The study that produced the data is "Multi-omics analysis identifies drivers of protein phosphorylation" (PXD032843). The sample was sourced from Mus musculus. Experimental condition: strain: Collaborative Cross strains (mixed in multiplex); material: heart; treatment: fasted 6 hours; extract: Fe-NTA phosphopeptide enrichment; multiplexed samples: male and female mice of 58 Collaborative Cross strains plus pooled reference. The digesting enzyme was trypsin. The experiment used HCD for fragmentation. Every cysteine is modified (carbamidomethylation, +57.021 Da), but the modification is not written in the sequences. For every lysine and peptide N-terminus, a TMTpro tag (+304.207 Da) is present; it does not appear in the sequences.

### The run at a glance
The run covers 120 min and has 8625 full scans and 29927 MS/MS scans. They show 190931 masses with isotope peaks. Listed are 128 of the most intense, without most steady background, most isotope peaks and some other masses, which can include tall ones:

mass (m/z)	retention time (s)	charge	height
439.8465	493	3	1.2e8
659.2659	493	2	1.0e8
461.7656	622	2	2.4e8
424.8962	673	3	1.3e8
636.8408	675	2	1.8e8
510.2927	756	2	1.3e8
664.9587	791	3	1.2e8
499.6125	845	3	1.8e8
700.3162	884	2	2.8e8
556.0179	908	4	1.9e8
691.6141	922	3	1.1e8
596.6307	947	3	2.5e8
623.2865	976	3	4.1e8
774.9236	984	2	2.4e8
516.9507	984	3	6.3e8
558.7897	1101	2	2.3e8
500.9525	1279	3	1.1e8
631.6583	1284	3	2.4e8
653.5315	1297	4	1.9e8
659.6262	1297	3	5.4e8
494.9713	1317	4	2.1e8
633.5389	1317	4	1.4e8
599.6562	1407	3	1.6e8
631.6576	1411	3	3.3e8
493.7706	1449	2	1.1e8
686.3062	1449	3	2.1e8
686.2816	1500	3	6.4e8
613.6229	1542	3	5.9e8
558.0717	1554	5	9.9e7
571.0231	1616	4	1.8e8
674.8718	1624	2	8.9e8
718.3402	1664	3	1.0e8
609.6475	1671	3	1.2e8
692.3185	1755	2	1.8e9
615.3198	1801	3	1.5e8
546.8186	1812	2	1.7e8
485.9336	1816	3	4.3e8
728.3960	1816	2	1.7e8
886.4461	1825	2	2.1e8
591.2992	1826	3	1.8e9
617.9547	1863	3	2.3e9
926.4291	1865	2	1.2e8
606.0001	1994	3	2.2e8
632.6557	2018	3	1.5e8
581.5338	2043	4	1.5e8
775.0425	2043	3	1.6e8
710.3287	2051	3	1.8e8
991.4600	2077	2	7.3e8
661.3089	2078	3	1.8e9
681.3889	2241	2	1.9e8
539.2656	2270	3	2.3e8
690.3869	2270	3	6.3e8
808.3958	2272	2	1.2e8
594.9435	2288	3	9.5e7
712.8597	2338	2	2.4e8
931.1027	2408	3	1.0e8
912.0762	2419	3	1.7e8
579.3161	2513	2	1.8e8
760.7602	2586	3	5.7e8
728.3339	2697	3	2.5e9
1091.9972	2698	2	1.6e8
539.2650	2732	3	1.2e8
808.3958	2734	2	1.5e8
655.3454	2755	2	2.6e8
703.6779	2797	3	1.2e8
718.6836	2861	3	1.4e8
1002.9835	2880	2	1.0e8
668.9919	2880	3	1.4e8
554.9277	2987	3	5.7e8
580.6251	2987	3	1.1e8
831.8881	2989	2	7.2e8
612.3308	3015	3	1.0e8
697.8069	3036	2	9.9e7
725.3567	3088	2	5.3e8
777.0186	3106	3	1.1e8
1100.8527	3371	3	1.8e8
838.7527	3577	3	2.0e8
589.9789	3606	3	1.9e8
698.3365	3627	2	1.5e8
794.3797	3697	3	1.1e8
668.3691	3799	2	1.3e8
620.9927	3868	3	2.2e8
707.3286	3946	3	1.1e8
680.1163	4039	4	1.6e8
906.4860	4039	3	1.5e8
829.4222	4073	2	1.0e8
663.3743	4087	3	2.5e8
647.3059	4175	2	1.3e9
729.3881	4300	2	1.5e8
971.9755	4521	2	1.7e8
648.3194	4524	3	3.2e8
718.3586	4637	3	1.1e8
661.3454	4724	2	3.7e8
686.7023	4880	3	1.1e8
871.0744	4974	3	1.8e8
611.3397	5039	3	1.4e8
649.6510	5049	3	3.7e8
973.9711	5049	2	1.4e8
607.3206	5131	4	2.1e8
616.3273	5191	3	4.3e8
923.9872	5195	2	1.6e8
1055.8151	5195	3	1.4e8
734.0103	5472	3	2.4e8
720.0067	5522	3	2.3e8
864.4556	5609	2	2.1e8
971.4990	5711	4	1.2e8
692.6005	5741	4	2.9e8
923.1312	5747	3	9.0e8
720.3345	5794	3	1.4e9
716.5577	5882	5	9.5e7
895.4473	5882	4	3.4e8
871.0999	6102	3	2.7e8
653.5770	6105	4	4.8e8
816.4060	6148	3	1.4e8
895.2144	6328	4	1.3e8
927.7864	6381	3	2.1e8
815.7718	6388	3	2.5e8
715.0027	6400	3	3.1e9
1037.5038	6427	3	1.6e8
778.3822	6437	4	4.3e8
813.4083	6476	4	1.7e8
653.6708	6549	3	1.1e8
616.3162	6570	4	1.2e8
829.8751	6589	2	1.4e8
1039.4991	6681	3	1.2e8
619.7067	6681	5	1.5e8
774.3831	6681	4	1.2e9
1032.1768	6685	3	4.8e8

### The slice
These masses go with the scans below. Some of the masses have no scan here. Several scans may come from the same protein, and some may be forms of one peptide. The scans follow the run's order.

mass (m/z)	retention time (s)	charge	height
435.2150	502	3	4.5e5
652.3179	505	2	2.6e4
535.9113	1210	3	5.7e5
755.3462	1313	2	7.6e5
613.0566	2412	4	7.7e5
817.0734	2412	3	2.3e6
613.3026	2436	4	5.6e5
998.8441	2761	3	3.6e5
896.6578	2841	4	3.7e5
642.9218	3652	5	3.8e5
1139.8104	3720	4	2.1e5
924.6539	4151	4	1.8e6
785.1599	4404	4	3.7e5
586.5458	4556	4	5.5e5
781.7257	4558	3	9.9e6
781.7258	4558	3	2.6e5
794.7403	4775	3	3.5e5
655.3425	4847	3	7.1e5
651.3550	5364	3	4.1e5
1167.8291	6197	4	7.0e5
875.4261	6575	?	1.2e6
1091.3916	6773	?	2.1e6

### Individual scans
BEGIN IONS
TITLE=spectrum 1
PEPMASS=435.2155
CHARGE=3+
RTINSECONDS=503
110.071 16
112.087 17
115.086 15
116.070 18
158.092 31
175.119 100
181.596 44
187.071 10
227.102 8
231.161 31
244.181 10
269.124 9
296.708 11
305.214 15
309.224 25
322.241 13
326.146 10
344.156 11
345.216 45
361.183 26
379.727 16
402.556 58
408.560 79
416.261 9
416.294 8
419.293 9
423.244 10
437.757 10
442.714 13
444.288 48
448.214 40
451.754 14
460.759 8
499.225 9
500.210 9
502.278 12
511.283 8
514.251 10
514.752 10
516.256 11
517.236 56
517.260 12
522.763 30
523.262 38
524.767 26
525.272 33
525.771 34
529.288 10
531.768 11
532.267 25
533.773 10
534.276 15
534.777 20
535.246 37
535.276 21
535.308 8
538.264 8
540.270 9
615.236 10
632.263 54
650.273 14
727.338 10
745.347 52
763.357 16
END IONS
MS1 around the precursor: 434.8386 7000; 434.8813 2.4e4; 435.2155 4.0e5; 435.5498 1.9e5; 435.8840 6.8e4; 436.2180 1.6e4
Interpreted peaks: {"112.087": "Imm-R-NH3", "158.092": "y1-NH3", "175.119": "y1", "231.161": "b1²⁺", "305.214": "cleaved tag", "344.156": "y3-NH3", "345.216": "b3²⁺", "361.183": "y3", "379.727": "b4-H3PO4²⁺", "402.556": "parent-H3PO4³⁺", "423.244": "b5-H3PO4²⁺", "448.214": "y4", "451.754": "b6-H3PO4²⁺", "517.236": "y5-H3PO4", "632.263": "y6-H3PO4", "745.347": "y7-H3PO4"}
Peptide: RLDS(+79.97)SGER [0.98]
Protein: E3 ubiquitin-protein ligase HECTD1 (Hectd1, Q69ZR2)

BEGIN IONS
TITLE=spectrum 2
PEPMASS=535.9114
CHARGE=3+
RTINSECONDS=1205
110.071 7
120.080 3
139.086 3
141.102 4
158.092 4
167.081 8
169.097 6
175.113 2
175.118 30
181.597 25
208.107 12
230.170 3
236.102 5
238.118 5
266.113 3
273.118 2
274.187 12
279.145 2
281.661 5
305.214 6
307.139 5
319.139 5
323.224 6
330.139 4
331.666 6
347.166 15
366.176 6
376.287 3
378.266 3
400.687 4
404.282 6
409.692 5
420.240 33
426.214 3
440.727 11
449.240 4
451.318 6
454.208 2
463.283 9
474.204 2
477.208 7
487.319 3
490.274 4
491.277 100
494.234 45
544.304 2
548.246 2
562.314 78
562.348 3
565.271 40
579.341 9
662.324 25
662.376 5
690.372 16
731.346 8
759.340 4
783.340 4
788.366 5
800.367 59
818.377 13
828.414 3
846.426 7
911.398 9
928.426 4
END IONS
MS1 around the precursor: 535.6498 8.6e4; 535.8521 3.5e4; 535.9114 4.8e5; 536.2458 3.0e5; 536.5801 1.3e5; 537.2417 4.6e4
Interpreted peaks: {"120.080": "Imm-F", "141.102": "internal-PA-CO", "158.092": "y1-NH3", "169.097": "internal-PA", "175.118": "y1", "273.118": "y2-NH3", "305.214": "cleaved tag", "330.139": "y3-NH3", "331.666": "y6²⁺", "347.166": "y3", "366.176": "y7-H3PO4²⁺", "409.692": "y8-H3PO4²⁺", "420.240": "b1", "463.283": "a2", "477.208": "y4-NH3", "491.277": "b2", "494.234": "y4", "544.304": "b3-H2O", "548.246": "y5-NH3", "562.314": "b3", "565.271": "y5", "662.324": "y6", "662.376": "a4", "690.372": "b4", "731.346": "y7-H3PO4", "818.377": "y8-H3PO4", "846.426": "b6-H3PO4"}
Peptide: DAAQSS(+79.97)PAFGDR [0.95]
Protein: Delta-aminolevulinic acid dehydratase (Alad, P10518)

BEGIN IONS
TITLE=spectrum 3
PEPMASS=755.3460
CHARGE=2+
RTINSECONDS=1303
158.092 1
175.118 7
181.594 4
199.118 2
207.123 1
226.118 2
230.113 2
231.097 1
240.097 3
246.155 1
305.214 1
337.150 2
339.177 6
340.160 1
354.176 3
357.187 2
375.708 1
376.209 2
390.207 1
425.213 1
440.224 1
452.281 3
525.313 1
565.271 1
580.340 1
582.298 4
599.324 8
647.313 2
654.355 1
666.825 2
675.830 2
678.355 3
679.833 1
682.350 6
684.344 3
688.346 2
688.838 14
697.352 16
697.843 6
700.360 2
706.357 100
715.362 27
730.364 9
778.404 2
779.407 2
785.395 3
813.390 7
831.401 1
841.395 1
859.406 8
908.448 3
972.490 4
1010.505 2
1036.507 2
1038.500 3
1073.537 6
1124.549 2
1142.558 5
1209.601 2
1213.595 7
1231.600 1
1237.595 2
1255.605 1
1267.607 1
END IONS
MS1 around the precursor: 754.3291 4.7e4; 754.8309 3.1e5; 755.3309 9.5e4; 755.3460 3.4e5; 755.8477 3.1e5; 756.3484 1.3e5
Interpreted peaks: nothing assigned
Peptide: no confident match

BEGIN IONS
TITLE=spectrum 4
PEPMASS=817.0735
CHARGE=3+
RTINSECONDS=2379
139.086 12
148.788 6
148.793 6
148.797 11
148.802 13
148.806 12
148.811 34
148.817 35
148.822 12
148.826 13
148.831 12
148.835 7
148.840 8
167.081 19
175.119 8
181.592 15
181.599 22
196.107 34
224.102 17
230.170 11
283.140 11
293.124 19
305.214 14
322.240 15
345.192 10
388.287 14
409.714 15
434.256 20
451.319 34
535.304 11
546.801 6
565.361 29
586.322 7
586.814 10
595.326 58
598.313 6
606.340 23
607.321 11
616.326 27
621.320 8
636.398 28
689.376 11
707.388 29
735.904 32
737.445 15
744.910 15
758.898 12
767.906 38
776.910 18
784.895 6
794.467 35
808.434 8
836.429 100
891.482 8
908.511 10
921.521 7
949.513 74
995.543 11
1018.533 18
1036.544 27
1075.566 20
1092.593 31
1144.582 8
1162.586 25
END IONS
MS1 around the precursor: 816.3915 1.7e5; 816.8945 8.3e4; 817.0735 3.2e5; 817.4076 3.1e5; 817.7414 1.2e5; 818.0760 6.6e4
Interpreted peaks: {"305.214": "cleaved tag", "434.256": "b1", "451.319": "y1", "535.304": "b2", "546.801": "y8²⁺", "565.361": "y2", "586.322": "y9-H2O²⁺", "586.814": "y9-NH3²⁺", "595.326": "y9²⁺", "606.340": "b3", "636.398": "y3", "689.376": "b4-H2O", "707.388": "b4", "737.445": "y4", "794.467": "y5", "808.434": "a5", "836.429": "b5", "891.482": "y6-NH3", "908.511": "y6", "921.521": "a6", "949.513": "b6", "995.543": "y7", "1018.533": "b7-H2O", "1036.544": "b7", "1075.566": "b8-H2O", "1092.593": "y8", "1162.586": "b9-H3PO4"}
Peptide: ETATELSGS(+79.97)PPSNGTANK [0.95]
Protein: Isoform 2 of CUGBP Elav-like family member 2 (Celf2, Q9Z0H4-2) (or a close relative)

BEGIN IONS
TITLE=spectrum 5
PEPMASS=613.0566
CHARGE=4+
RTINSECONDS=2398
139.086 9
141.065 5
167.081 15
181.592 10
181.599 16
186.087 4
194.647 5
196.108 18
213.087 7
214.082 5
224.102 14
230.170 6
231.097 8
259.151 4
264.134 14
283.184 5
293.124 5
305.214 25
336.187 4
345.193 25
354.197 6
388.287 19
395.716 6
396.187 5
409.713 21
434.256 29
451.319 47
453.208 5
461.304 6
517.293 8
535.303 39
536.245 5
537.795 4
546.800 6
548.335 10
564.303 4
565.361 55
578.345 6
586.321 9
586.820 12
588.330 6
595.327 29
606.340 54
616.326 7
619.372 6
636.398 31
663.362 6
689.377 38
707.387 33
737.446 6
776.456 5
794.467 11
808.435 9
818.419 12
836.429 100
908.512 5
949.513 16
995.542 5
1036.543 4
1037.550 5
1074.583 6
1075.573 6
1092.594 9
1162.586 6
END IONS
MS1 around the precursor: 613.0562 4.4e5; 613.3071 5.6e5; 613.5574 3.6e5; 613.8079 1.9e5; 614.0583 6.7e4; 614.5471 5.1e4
Same neutral mass as scan 4, at another charge and at about the same time. The peaks in common include scan 4's y3, y4, y5, y6, y7, y8, y8²⁺ and y9²⁺.
Interpreted peaks: {"186.087": "internal-AN", "213.087": "internal-TE-H2O", "231.097": "internal-TE", "283.184": "y2²⁺", "305.214": "cleaved tag", "396.187": "internal-PPSN", "434.256": "b1", "451.319": "y1", "453.208": "internal-PPSNG", "517.293": "b2-H2O", "535.303": "b2", "537.795": "y8-H2O²⁺", "546.800": "y8²⁺", "548.335": "y2-NH3", "565.361": "y2", "578.345": "a3", "586.321": "y9-H2O²⁺", "586.820": "y9-H2O²⁺+i", "588.330": "b3-H2O", "595.327": "y9²⁺", "606.340": "b3", "619.372": "y3-NH3", "636.398": "y3", "689.377": "b4-H2O", "707.387": "b4", "737.446": "y4", "776.456": "y5-H2O", "794.467": "y5", "808.435": "a5", "818.419": "b5-H2O", "836.429": "b5", "908.512": "y6", "949.513": "b6", "995.542": "y7", "1036.543": "b7", "1037.550": "b7+i", "1074.583": "y8-H2O", "1092.594": "y8", "1162.586": "b9-H3PO4"}
Peptide: ETATELSGS(+79.97)PPSNGTANK [0.95]
Protein: Isoform 2 of CUGBP Elav-like family member 2 (Celf2, Q9Z0H4-2) (or a close relative)

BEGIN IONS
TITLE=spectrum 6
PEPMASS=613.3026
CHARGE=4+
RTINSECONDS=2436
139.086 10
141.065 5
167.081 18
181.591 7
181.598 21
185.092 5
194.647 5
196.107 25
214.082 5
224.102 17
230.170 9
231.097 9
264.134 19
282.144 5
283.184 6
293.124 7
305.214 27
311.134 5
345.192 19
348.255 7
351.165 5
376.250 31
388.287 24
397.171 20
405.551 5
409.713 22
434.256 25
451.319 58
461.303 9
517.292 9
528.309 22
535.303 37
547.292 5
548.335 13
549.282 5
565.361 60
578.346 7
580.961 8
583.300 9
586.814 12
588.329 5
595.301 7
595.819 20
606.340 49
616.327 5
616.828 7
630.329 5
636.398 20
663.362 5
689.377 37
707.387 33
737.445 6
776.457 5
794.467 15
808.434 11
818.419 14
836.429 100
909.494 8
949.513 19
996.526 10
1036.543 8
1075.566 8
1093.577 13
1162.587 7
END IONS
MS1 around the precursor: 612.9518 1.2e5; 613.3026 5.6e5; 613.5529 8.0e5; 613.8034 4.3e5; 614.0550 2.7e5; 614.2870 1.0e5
Relative to scan 4, this peptide measures about 0.98 Da heavier. The peaks in common include scan 4's b5, b6, b7, y1, y2, y3, y4 and y5. Moved by the same mass, divided by the ion's charge: scan 4's y6 to 909.494, y7 to 996.526, y8²⁺ to 547.292, y9²⁺ to 595.819.
Interpreted peaks: {"167.081": "internal-PS-H2O", "185.092": "internal-PS", "231.097": "internal-TE", "264.134": "internal-PPS-H2O", "282.144": "internal-PPS", "283.184": "y2²⁺", "305.214": "cleaved tag", "397.171": "internal-PPSN(+0.98)", "434.256": "b1", "451.319": "y1", "517.292": "b2-H2O", "535.303": "b2", "547.292": "y8²⁺", "548.335": "y2-NH3", "565.361": "y2", "578.346": "a3", "586.814": "y9-H2O²⁺", "588.329": "b3-H2O", "595.819": "y9²⁺", "606.340": "b3", "630.329": "y10-H3PO4²⁺", "636.398": "y3", "689.377": "b4-H2O", "707.387": "b4", "737.445": "y4", "776.457": "y5-H2O", "794.467": "y5", "808.434": "a5", "818.419": "b5-H2O", "836.429": "b5", "909.494": "y6", "949.513": "b6", "996.526": "y7", "1036.543": "b7", "1075.566": "b8-H2O", "1162.587": "b9-H3PO4"}
Peptide: ETATELSGS(+79.97)PPSN(+0.98)GTANK [0.90]
Protein: Isoform 2 of CUGBP Elav-like family member 2 (Celf2, Q9Z0H4-2) (or a close relative)

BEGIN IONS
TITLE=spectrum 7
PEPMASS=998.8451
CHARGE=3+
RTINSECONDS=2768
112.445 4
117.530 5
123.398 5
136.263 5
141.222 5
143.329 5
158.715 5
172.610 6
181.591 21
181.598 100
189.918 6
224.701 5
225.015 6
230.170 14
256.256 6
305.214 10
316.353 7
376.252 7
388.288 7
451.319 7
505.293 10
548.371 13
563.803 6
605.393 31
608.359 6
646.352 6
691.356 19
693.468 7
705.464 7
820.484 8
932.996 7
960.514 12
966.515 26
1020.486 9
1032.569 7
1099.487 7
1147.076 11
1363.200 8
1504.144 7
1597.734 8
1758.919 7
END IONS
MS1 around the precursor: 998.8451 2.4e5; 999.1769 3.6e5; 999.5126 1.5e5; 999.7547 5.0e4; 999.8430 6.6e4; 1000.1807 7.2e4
Interpreted peaks: {"305.214": "cleaved tag", "376.252": "b1", "451.319": "y1", "505.293": "b2", "548.371": "y2", "605.393": "y3", "691.356": "b4", "820.484": "y5", "932.996": "b13-H3PO4²⁺", "1020.486": "b8", "1032.569": "y7"}
Peptide: AEADASGNLTKES(+79.97)PDTNGPK [0.80]; or AEADASGNLT(+79.97)KESPDTNGPK [0.10]
Protein: A-kinase anchor protein 12 (Akap12, Q9WTQ5)

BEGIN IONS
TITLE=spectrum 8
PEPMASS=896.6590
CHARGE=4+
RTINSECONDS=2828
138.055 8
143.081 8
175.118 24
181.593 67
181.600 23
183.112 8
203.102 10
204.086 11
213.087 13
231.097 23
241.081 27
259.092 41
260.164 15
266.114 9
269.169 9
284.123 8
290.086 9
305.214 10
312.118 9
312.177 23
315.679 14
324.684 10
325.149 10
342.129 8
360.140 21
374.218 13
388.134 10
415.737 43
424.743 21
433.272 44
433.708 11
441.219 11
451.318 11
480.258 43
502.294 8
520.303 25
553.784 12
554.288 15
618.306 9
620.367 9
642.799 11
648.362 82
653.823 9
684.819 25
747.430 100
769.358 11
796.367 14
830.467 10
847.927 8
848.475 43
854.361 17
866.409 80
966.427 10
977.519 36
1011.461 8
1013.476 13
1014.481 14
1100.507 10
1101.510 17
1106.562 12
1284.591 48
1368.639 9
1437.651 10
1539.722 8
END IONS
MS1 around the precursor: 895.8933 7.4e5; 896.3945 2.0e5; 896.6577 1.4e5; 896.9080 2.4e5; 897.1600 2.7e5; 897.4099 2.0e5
Interpreted peaks: {"143.081": "internal-AA", "175.118": "y1", "203.102": "internal-TE-CO", "213.087": "internal-TE-H2O", "231.097": "internal-TE", "241.081": "internal-EE-H2O", "259.092": "internal-EE", "266.114": "internal-EGP-H2O", "284.123": "internal-EGP", "305.214": "cleaved tag", "312.177": "y2", "342.129": "internal-TEE-H2O", "360.140": "internal-TEE", "388.134": "internal-EEE", "433.272": "b1", "433.708": "y7²⁺", "441.219": "y3", "502.294": "b2-H2O", "520.303": "b2", "620.367": "a3", "642.799": "y11²⁺", "648.362": "b3", "747.430": "b4", "769.358": "y6", "830.467": "b5-H2O", "848.475": "b5", "866.409": "y7", "977.519": "b6", "1013.476": "y8", "1014.481": "y8+i", "1100.507": "y9", "1106.562": "b7", "1284.591": "y11"}
Peptide: QSQVTEEEAAAAQTEGPST(+79.97)PSSFPAQEEHR [0.50]; or QSQVTEEEAAAAQTEGPS(+79.97)TPSSFPAQEEHR [0.30]; or QSQVTEEEAAAAQT(+79.97)EGPSTPSSFPAQEEHR [0.20]
Protein: A-kinase anchor protein 12 (Akap12, Q9WTQ5)

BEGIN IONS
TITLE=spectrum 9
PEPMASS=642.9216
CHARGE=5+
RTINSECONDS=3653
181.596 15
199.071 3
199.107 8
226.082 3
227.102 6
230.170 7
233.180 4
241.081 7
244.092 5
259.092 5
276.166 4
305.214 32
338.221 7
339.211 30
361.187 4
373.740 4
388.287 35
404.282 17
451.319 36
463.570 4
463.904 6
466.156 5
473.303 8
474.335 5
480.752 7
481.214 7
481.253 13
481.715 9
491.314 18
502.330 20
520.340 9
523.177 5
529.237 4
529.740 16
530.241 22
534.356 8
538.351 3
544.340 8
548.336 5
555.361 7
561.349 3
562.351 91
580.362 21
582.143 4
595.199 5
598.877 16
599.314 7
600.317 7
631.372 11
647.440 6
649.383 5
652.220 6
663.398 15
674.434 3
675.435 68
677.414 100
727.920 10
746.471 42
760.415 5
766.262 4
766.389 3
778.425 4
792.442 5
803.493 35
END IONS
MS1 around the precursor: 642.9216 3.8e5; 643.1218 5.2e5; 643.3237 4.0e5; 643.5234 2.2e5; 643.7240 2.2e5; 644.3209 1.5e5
Interpreted peaks: {"199.107": "internal-PE-CO", "226.082": "internal-EN-H2O", "227.102": "internal-PE", "241.081": "internal-EE-H2O", "244.092": "internal-EN", "259.092": "internal-EE", "305.214": "cleaved tag", "339.211": "y3²⁺", "404.282": "b1", "451.319": "y1", "473.303": "b2-H2O", "491.314": "b2", "502.330": "internal-SK-H2O", "520.340": "internal-SK", "534.356": "a3", "544.340": "b3-H2O", "555.361": "y4²⁺", "562.351": "b3", "580.362": "y2", "582.143": "internal-PS(+79.97)SDD", "598.877": "y5²⁺", "631.372": "internal-ESK-H2O", "647.440": "a4", "649.383": "internal-ESK", "663.398": "y6²⁺", "675.435": "b4", "677.414": "y3", "727.920": "y7²⁺", "746.471": "b5", "778.425": "internal-EESK", "792.442": "y8²⁺", "803.493": "b6"}
Peptide: VSALAGPS(+79.97)SDDENEEESKPEK [0.55]; or VSALAGPSS(+79.97)DDENEEESKPEK [0.45]
Protein: E3 ubiquitin-protein ligase HECTD1 (Hectd1, Q69ZR2)

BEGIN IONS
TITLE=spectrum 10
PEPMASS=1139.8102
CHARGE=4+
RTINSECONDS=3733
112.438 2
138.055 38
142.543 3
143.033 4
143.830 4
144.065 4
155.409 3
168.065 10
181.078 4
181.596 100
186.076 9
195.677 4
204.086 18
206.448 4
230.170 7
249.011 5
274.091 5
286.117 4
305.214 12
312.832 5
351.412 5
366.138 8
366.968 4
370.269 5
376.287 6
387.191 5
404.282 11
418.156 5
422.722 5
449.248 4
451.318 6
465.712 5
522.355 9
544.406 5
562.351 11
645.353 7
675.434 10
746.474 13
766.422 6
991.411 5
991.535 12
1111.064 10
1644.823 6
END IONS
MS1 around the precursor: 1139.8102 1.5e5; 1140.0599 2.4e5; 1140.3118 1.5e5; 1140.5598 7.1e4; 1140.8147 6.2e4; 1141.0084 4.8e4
Interpreted peaks: {"305.214": "cleaved tag", "376.287": "a1", "404.282": "b1", "451.318": "y1", "522.355": "y2", "562.351": "b3", "675.434": "b4", "746.474": "b5", "766.422": "y4", "991.535": "y6"}
Peptide: VSALAGPSS(+79.97)DDENEEESKPEKEDEPQEDAK [0.30]; or VSALAGPS(+79.97)SDDENEEESKPEKEDEPQEDAK [0.30]; or VSALAGPSSDDENEEES(+79.97)KPEKEDEPQEDAK [0.30]
Protein: E3 ubiquitin-protein ligase HECTD1 (Hectd1, Q69ZR2)

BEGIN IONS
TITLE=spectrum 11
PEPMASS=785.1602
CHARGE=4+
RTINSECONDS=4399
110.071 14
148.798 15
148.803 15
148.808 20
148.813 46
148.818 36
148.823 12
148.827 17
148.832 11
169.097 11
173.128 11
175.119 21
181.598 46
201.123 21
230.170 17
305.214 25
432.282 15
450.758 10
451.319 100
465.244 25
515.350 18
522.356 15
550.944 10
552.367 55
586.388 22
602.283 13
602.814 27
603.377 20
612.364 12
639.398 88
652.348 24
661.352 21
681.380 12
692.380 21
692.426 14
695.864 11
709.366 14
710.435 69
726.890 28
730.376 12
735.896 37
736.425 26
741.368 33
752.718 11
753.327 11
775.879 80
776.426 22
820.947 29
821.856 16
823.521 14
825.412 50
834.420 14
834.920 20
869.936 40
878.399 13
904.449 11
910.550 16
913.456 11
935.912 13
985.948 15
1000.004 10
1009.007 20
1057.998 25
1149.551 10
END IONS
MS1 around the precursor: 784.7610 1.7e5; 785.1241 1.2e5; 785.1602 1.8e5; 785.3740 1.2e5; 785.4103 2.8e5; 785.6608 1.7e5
Interpreted peaks: {"173.128": "internal-IS-CO", "201.123": "internal-IS", "305.214": "cleaved tag", "432.282": "b3-H3PO4²⁺", "451.319": "y1", "552.367": "y2", "602.814": "b6-H2O²⁺", "612.364": "b7-H3PO4²⁺", "639.398": "y3", "652.348": "b7-H2O²⁺", "661.352": "b7²⁺", "692.380": "b8-H3PO4²⁺", "692.426": "y4-H2O", "710.435": "y4", "726.890": "y12-H2O²⁺", "735.896": "y12²⁺", "741.368": "b8²⁺", "775.879": "b9-H2O²⁺", "776.426": "y13-H2O²⁺", "820.947": "b11-H3PO4²⁺", "823.521": "y5", "825.412": "b10-H2O²⁺", "834.420": "b10²⁺", "834.920": "b10²⁺+i", "869.936": "b11²⁺", "904.449": "b12-H2O²⁺", "910.550": "y6", "913.456": "b12²⁺", "1009.007": "b15-H3PO4²⁺", "1057.998": "b15²⁺", "1149.551": "b17-NH3²⁺"}
Peptide: KGS(+79.97)SSSVCSVASSSDISLASTK [0.65]; or KGSSS(+79.97)SVCSVASSSDISLASTK [0.10]; or KGSS(+79.97)SSVCSVASSSDISLASTK [0.10]; or KGSSSS(+79.97)VCSVASSSDISLASTK [0.05]
Protein: E3 ubiquitin-protein ligase HECTD1 (Hectd1, Q69ZR2)

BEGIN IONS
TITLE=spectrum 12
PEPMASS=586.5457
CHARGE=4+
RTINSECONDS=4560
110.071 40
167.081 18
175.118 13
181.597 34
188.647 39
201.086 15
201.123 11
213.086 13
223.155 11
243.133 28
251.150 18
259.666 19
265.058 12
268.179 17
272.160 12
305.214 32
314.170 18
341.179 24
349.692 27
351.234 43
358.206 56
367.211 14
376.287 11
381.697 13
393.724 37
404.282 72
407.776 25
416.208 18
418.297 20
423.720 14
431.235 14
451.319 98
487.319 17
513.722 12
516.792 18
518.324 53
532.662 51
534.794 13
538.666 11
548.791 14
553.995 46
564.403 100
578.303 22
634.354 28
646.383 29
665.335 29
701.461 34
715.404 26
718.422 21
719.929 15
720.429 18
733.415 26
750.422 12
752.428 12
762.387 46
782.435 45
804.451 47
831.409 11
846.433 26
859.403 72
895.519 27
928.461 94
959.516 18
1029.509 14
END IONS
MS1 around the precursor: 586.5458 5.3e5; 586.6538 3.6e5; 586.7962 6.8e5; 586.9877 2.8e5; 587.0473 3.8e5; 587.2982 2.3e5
Interpreted peaks: {"175.118": "y1", "272.160": "internal-SAL", "305.214": "cleaved tag", "314.170": "internal-ALE", "376.287": "a1", "381.697": "y6²⁺", "404.282": "b1", "416.208": "y7-H3PO4²⁺", "431.235": "y3", "513.722": "y8²⁺", "518.324": "b2", "578.303": "y4", "646.383": "b3", "665.335": "y5", "715.404": "b4-H2O", "733.415": "b4", "762.387": "y6", "804.451": "b5", "831.409": "y7-H3PO4", "928.461": "y8-H3PO4", "1029.509": "y9-H3PO4"}
Peptide: VNQSALEAVTPS(+79.97)PSFQQR [0.99]
Protein: DCC-interacting protein 13-alpha (Appl1, Q8K3H0)

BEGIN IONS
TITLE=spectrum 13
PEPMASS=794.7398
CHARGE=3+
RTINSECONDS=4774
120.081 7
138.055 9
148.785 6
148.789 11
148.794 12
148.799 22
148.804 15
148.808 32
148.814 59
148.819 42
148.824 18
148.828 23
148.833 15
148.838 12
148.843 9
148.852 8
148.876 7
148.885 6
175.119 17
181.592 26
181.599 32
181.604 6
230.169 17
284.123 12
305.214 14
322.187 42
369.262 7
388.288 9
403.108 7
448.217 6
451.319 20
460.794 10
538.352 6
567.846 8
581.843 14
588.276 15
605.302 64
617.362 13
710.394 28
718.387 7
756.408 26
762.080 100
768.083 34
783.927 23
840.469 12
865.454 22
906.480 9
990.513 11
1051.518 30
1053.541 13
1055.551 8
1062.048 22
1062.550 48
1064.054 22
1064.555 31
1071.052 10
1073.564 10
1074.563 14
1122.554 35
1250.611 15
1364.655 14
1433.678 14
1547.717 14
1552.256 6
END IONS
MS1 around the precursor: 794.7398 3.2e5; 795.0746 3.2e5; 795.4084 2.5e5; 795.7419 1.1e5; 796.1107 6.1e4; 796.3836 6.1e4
Interpreted peaks: {"120.081": "Imm-F", "175.119": "y1", "284.123": "internal-PGE", "305.214": "cleaved tag", "322.187": "y2", "369.262": "b1²⁺", "460.794": "b3-H3PO4²⁺", "581.843": "b6-H3PO4²⁺", "588.276": "y5-NH3", "605.302": "y5", "617.362": "b7-H3PO4²⁺", "710.394": "b9-H3PO4²⁺", "718.387": "y6", "762.080": "parent-H3PO4³⁺", "783.927": "b10-H3PO4²⁺", "840.469": "b11-H3PO4²⁺", "865.454": "y7", "1051.518": "y9", "1122.554": "y10", "1250.611": "y12", "1364.655": "y13", "1433.678": "y14-H3PO4", "1547.717": "y15-H3PO4"}
Peptide: KNS(+79.97)NGAAGEFLPGEFR [0.99]
Protein: Ankyrin repeat domain-containing protein 1 (Ankrd1, Q9CR42)

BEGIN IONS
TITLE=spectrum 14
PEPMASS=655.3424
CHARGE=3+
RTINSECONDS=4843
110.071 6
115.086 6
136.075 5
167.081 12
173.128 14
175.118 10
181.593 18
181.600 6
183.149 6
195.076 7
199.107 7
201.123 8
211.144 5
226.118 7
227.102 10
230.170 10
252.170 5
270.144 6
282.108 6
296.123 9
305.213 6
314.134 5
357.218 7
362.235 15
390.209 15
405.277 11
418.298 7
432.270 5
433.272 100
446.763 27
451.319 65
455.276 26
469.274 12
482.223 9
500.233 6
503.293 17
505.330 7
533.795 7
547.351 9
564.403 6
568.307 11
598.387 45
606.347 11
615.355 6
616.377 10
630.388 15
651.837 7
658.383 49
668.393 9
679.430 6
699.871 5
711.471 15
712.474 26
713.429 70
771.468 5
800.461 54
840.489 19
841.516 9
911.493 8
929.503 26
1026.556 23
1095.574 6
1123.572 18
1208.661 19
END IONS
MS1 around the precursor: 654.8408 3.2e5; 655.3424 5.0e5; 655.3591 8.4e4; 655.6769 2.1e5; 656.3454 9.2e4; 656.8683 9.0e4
Interpreted peaks: {"173.128": "internal-LS-CO", "175.118": "y1", "183.149": "internal-PL-CO", "199.107": "internal-PE-CO", "201.123": "internal-LS", "211.144": "internal-PL", "226.118": "internal-PQ", "227.102": "internal-PE", "296.123": "internal-PES-H2O", "305.213": "cleaved tag", "314.134": "internal-PES", "357.218": "y7²⁺", "362.235": "b1", "390.209": "y4", "405.277": "a2", "433.272": "b2", "503.293": "y5", "616.377": "y6", "630.388": "a4", "658.383": "b4", "713.429": "y7", "771.468": "b5", "800.461": "y8", "840.489": "b6-H3PO4", "911.493": "y9-H2O", "929.503": "y9", "1026.556": "y10", "1095.574": "y11-H3PO4", "1208.661": "y12-H3PO4"}
Peptide: GAPQLS(+79.97)PESPLLSGAR [0.99]
Protein: Max-like protein X (Mlx, O08609)

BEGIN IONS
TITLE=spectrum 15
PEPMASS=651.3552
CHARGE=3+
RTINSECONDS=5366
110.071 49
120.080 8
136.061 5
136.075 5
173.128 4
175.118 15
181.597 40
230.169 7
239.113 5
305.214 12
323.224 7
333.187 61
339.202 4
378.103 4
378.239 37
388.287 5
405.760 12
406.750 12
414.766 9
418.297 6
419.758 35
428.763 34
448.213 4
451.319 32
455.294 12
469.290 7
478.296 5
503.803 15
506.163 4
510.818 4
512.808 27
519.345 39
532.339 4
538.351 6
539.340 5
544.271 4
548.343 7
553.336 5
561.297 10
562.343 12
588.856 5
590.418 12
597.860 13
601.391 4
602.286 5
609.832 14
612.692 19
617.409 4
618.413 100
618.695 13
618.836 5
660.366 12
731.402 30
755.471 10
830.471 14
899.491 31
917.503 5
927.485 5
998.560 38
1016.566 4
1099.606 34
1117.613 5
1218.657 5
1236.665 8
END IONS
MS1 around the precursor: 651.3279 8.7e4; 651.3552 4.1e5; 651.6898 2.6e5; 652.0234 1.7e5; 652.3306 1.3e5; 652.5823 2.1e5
Interpreted peaks: {"110.071": "Imm-H", "175.118": "y1", "239.113": "internal-HT", "305.214": "cleaved tag", "333.187": "y3", "378.239": "b4²⁺", "419.758": "b5-H2O²⁺", "428.763": "b5²⁺", "448.213": "y4", "469.290": "b6-H2O²⁺", "478.296": "b6²⁺", "512.808": "b7-H3PO4²⁺", "519.345": "b2", "544.271": "y5-NH3", "561.297": "y5", "562.343": "b8-H3PO4²⁺", "590.418": "a3", "597.860": "b9-H3PO4²⁺", "618.413": "b3", "618.695": "parent-H3PO4³⁺", "618.836": "y12-H3PO4²⁺", "660.366": "y6", "731.402": "y7", "755.471": "b4", "830.471": "y8", "899.491": "y9-H3PO4", "998.560": "y10-H3PO4", "1099.606": "y11-H3PO4", "1236.665": "y12-H3PO4"}
Peptide: TLVHTVS(+79.97)VAVIDGTR [0.55]; or TLVHT(+79.97)VSVAVIDGTR [0.40]
Protein: A-kinase anchor protein 12 (Akap12, Q9WTQ5)

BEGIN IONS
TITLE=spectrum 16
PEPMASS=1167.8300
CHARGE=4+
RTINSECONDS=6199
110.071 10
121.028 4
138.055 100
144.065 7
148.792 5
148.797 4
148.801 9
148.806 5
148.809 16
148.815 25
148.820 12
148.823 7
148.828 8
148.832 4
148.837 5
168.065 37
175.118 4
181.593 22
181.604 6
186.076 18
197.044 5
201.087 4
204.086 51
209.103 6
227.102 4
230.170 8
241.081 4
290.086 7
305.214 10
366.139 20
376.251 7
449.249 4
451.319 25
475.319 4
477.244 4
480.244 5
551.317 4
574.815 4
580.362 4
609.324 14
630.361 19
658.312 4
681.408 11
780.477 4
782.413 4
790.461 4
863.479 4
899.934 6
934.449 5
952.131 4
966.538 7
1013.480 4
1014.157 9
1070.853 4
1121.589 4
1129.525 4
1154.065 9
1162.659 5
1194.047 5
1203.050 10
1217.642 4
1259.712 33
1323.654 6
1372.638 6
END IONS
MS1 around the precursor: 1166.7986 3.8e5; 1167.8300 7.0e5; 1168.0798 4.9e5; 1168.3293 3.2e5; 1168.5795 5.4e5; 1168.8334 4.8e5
Interpreted peaks: {"110.071": "Imm-H", "305.214": "cleaved tag", "376.251": "b1", "451.319": "y1", "475.319": "b2", "477.244": "internal-PLEH", "480.244": "internal-PPVGE", "574.815": "b8²⁺", "580.362": "y2", "609.324": "b9-H3PO4²⁺", "630.361": "y9²⁺", "658.312": "b9²⁺", "681.408": "y3", "780.477": "y4", "863.479": "b6", "899.934": "b13²⁺", "934.449": "b14-H2O²⁺", "966.538": "y6", "1013.480": "b16-H2O²⁺", "1129.525": "b18-H2O²⁺", "1154.065": "b19-H3PO4²⁺", "1162.659": "y8", "1194.047": "b19-H2O²⁺", "1203.050": "b19²⁺", "1217.642": "b9-H3PO4", "1259.712": "y9", "1323.654": "b22-H3PO4²⁺", "1372.638": "b22²⁺"}
Peptide: AVTSAEERS(+79.97)PSWISASMTEPLEHAEGVATPPVGEVTEK [0.85]
Protein: A-kinase anchor protein 12 (Akap12, Q9WTQ5)

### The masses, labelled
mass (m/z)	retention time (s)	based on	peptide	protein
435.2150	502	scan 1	RLDS(+79.97)SGER	Hectd1
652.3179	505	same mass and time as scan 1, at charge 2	RLDS(+79.97)SGER	Hectd1
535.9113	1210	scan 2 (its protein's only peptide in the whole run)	DAAQSS(+79.97)PAFGDR	Alad (rests on one peptide)
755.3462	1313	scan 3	no label	-
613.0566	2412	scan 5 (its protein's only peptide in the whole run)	ETATELSGS(+79.97)PPSNGTANK	Celf2 (or a close relative) (rests on one peptide)
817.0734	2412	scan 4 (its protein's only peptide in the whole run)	ETATELSGS(+79.97)PPSNGTANK	Celf2 (or a close relative) (rests on one peptide)
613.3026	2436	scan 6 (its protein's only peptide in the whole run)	ETATELSGS(+79.97)PPSN(+0.98)GTANK	Celf2 (or a close relative) (rests on one peptide)
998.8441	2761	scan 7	AEADASGNLTKES(+79.97)PDTNGPK (site uncertain)	Akap12
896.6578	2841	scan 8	QSQVTEEEAAAAQTEGPST(+79.97)PSSFPAQEEHR (site uncertain)	Akap12
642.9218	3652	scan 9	VSALAGPS(+79.97)SDDENEEESKPEK (site uncertain)	Hectd1
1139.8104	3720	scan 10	VSALAGPSS(+79.97)DDENEEESKPEKEDEPQEDAK (site uncertain)	Hectd1
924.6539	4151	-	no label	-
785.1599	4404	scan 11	KGS(+79.97)SSSVCSVASSSDISLASTK (site uncertain)	Hectd1
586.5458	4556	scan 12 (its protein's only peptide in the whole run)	VNQSALEAVTPS(+79.97)PSFQQR	Appl1 (rests on one peptide)
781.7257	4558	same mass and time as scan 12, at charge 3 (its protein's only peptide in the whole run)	VNQSALEAVTPS(+79.97)PSFQQR	Appl1 (rests on one peptide)
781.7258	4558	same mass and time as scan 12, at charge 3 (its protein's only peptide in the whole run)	VNQSALEAVTPS(+79.97)PSFQQR	Appl1 (rests on one peptide)
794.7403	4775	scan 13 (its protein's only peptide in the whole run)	KNS(+79.97)NGAAGEFLPGEFR	Ankrd1 (rests on one peptide)
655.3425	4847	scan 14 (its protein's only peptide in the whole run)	GAPQLS(+79.97)PESPLLSGAR	Mlx (rests on one peptide)
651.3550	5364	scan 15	TLVHTVS(+79.97)VAVIDGTR (site uncertain)	Akap12
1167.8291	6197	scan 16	AVTSAEERS(+79.97)PSWISASMTEPLEHAEGVATPPVGEVTEK	Akap12
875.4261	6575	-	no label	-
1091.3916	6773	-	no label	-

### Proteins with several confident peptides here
- Scans 1, 9, 10 and 11: 4 peptides of E3 ubiquitin-protein ligase HECTD1 (Hectd1, Q69ZR2). These scans cover residues 354-361, 625-654 and 1387-1408 of its 2618 residues.
- Scans 7, 8, 15 and 16: 4 peptides of A-kinase anchor protein 12 (Akap12, Q9WTQ5). These scans cover residues 867-919, 1173-1202 and 1633-1652 of its 1684 residues.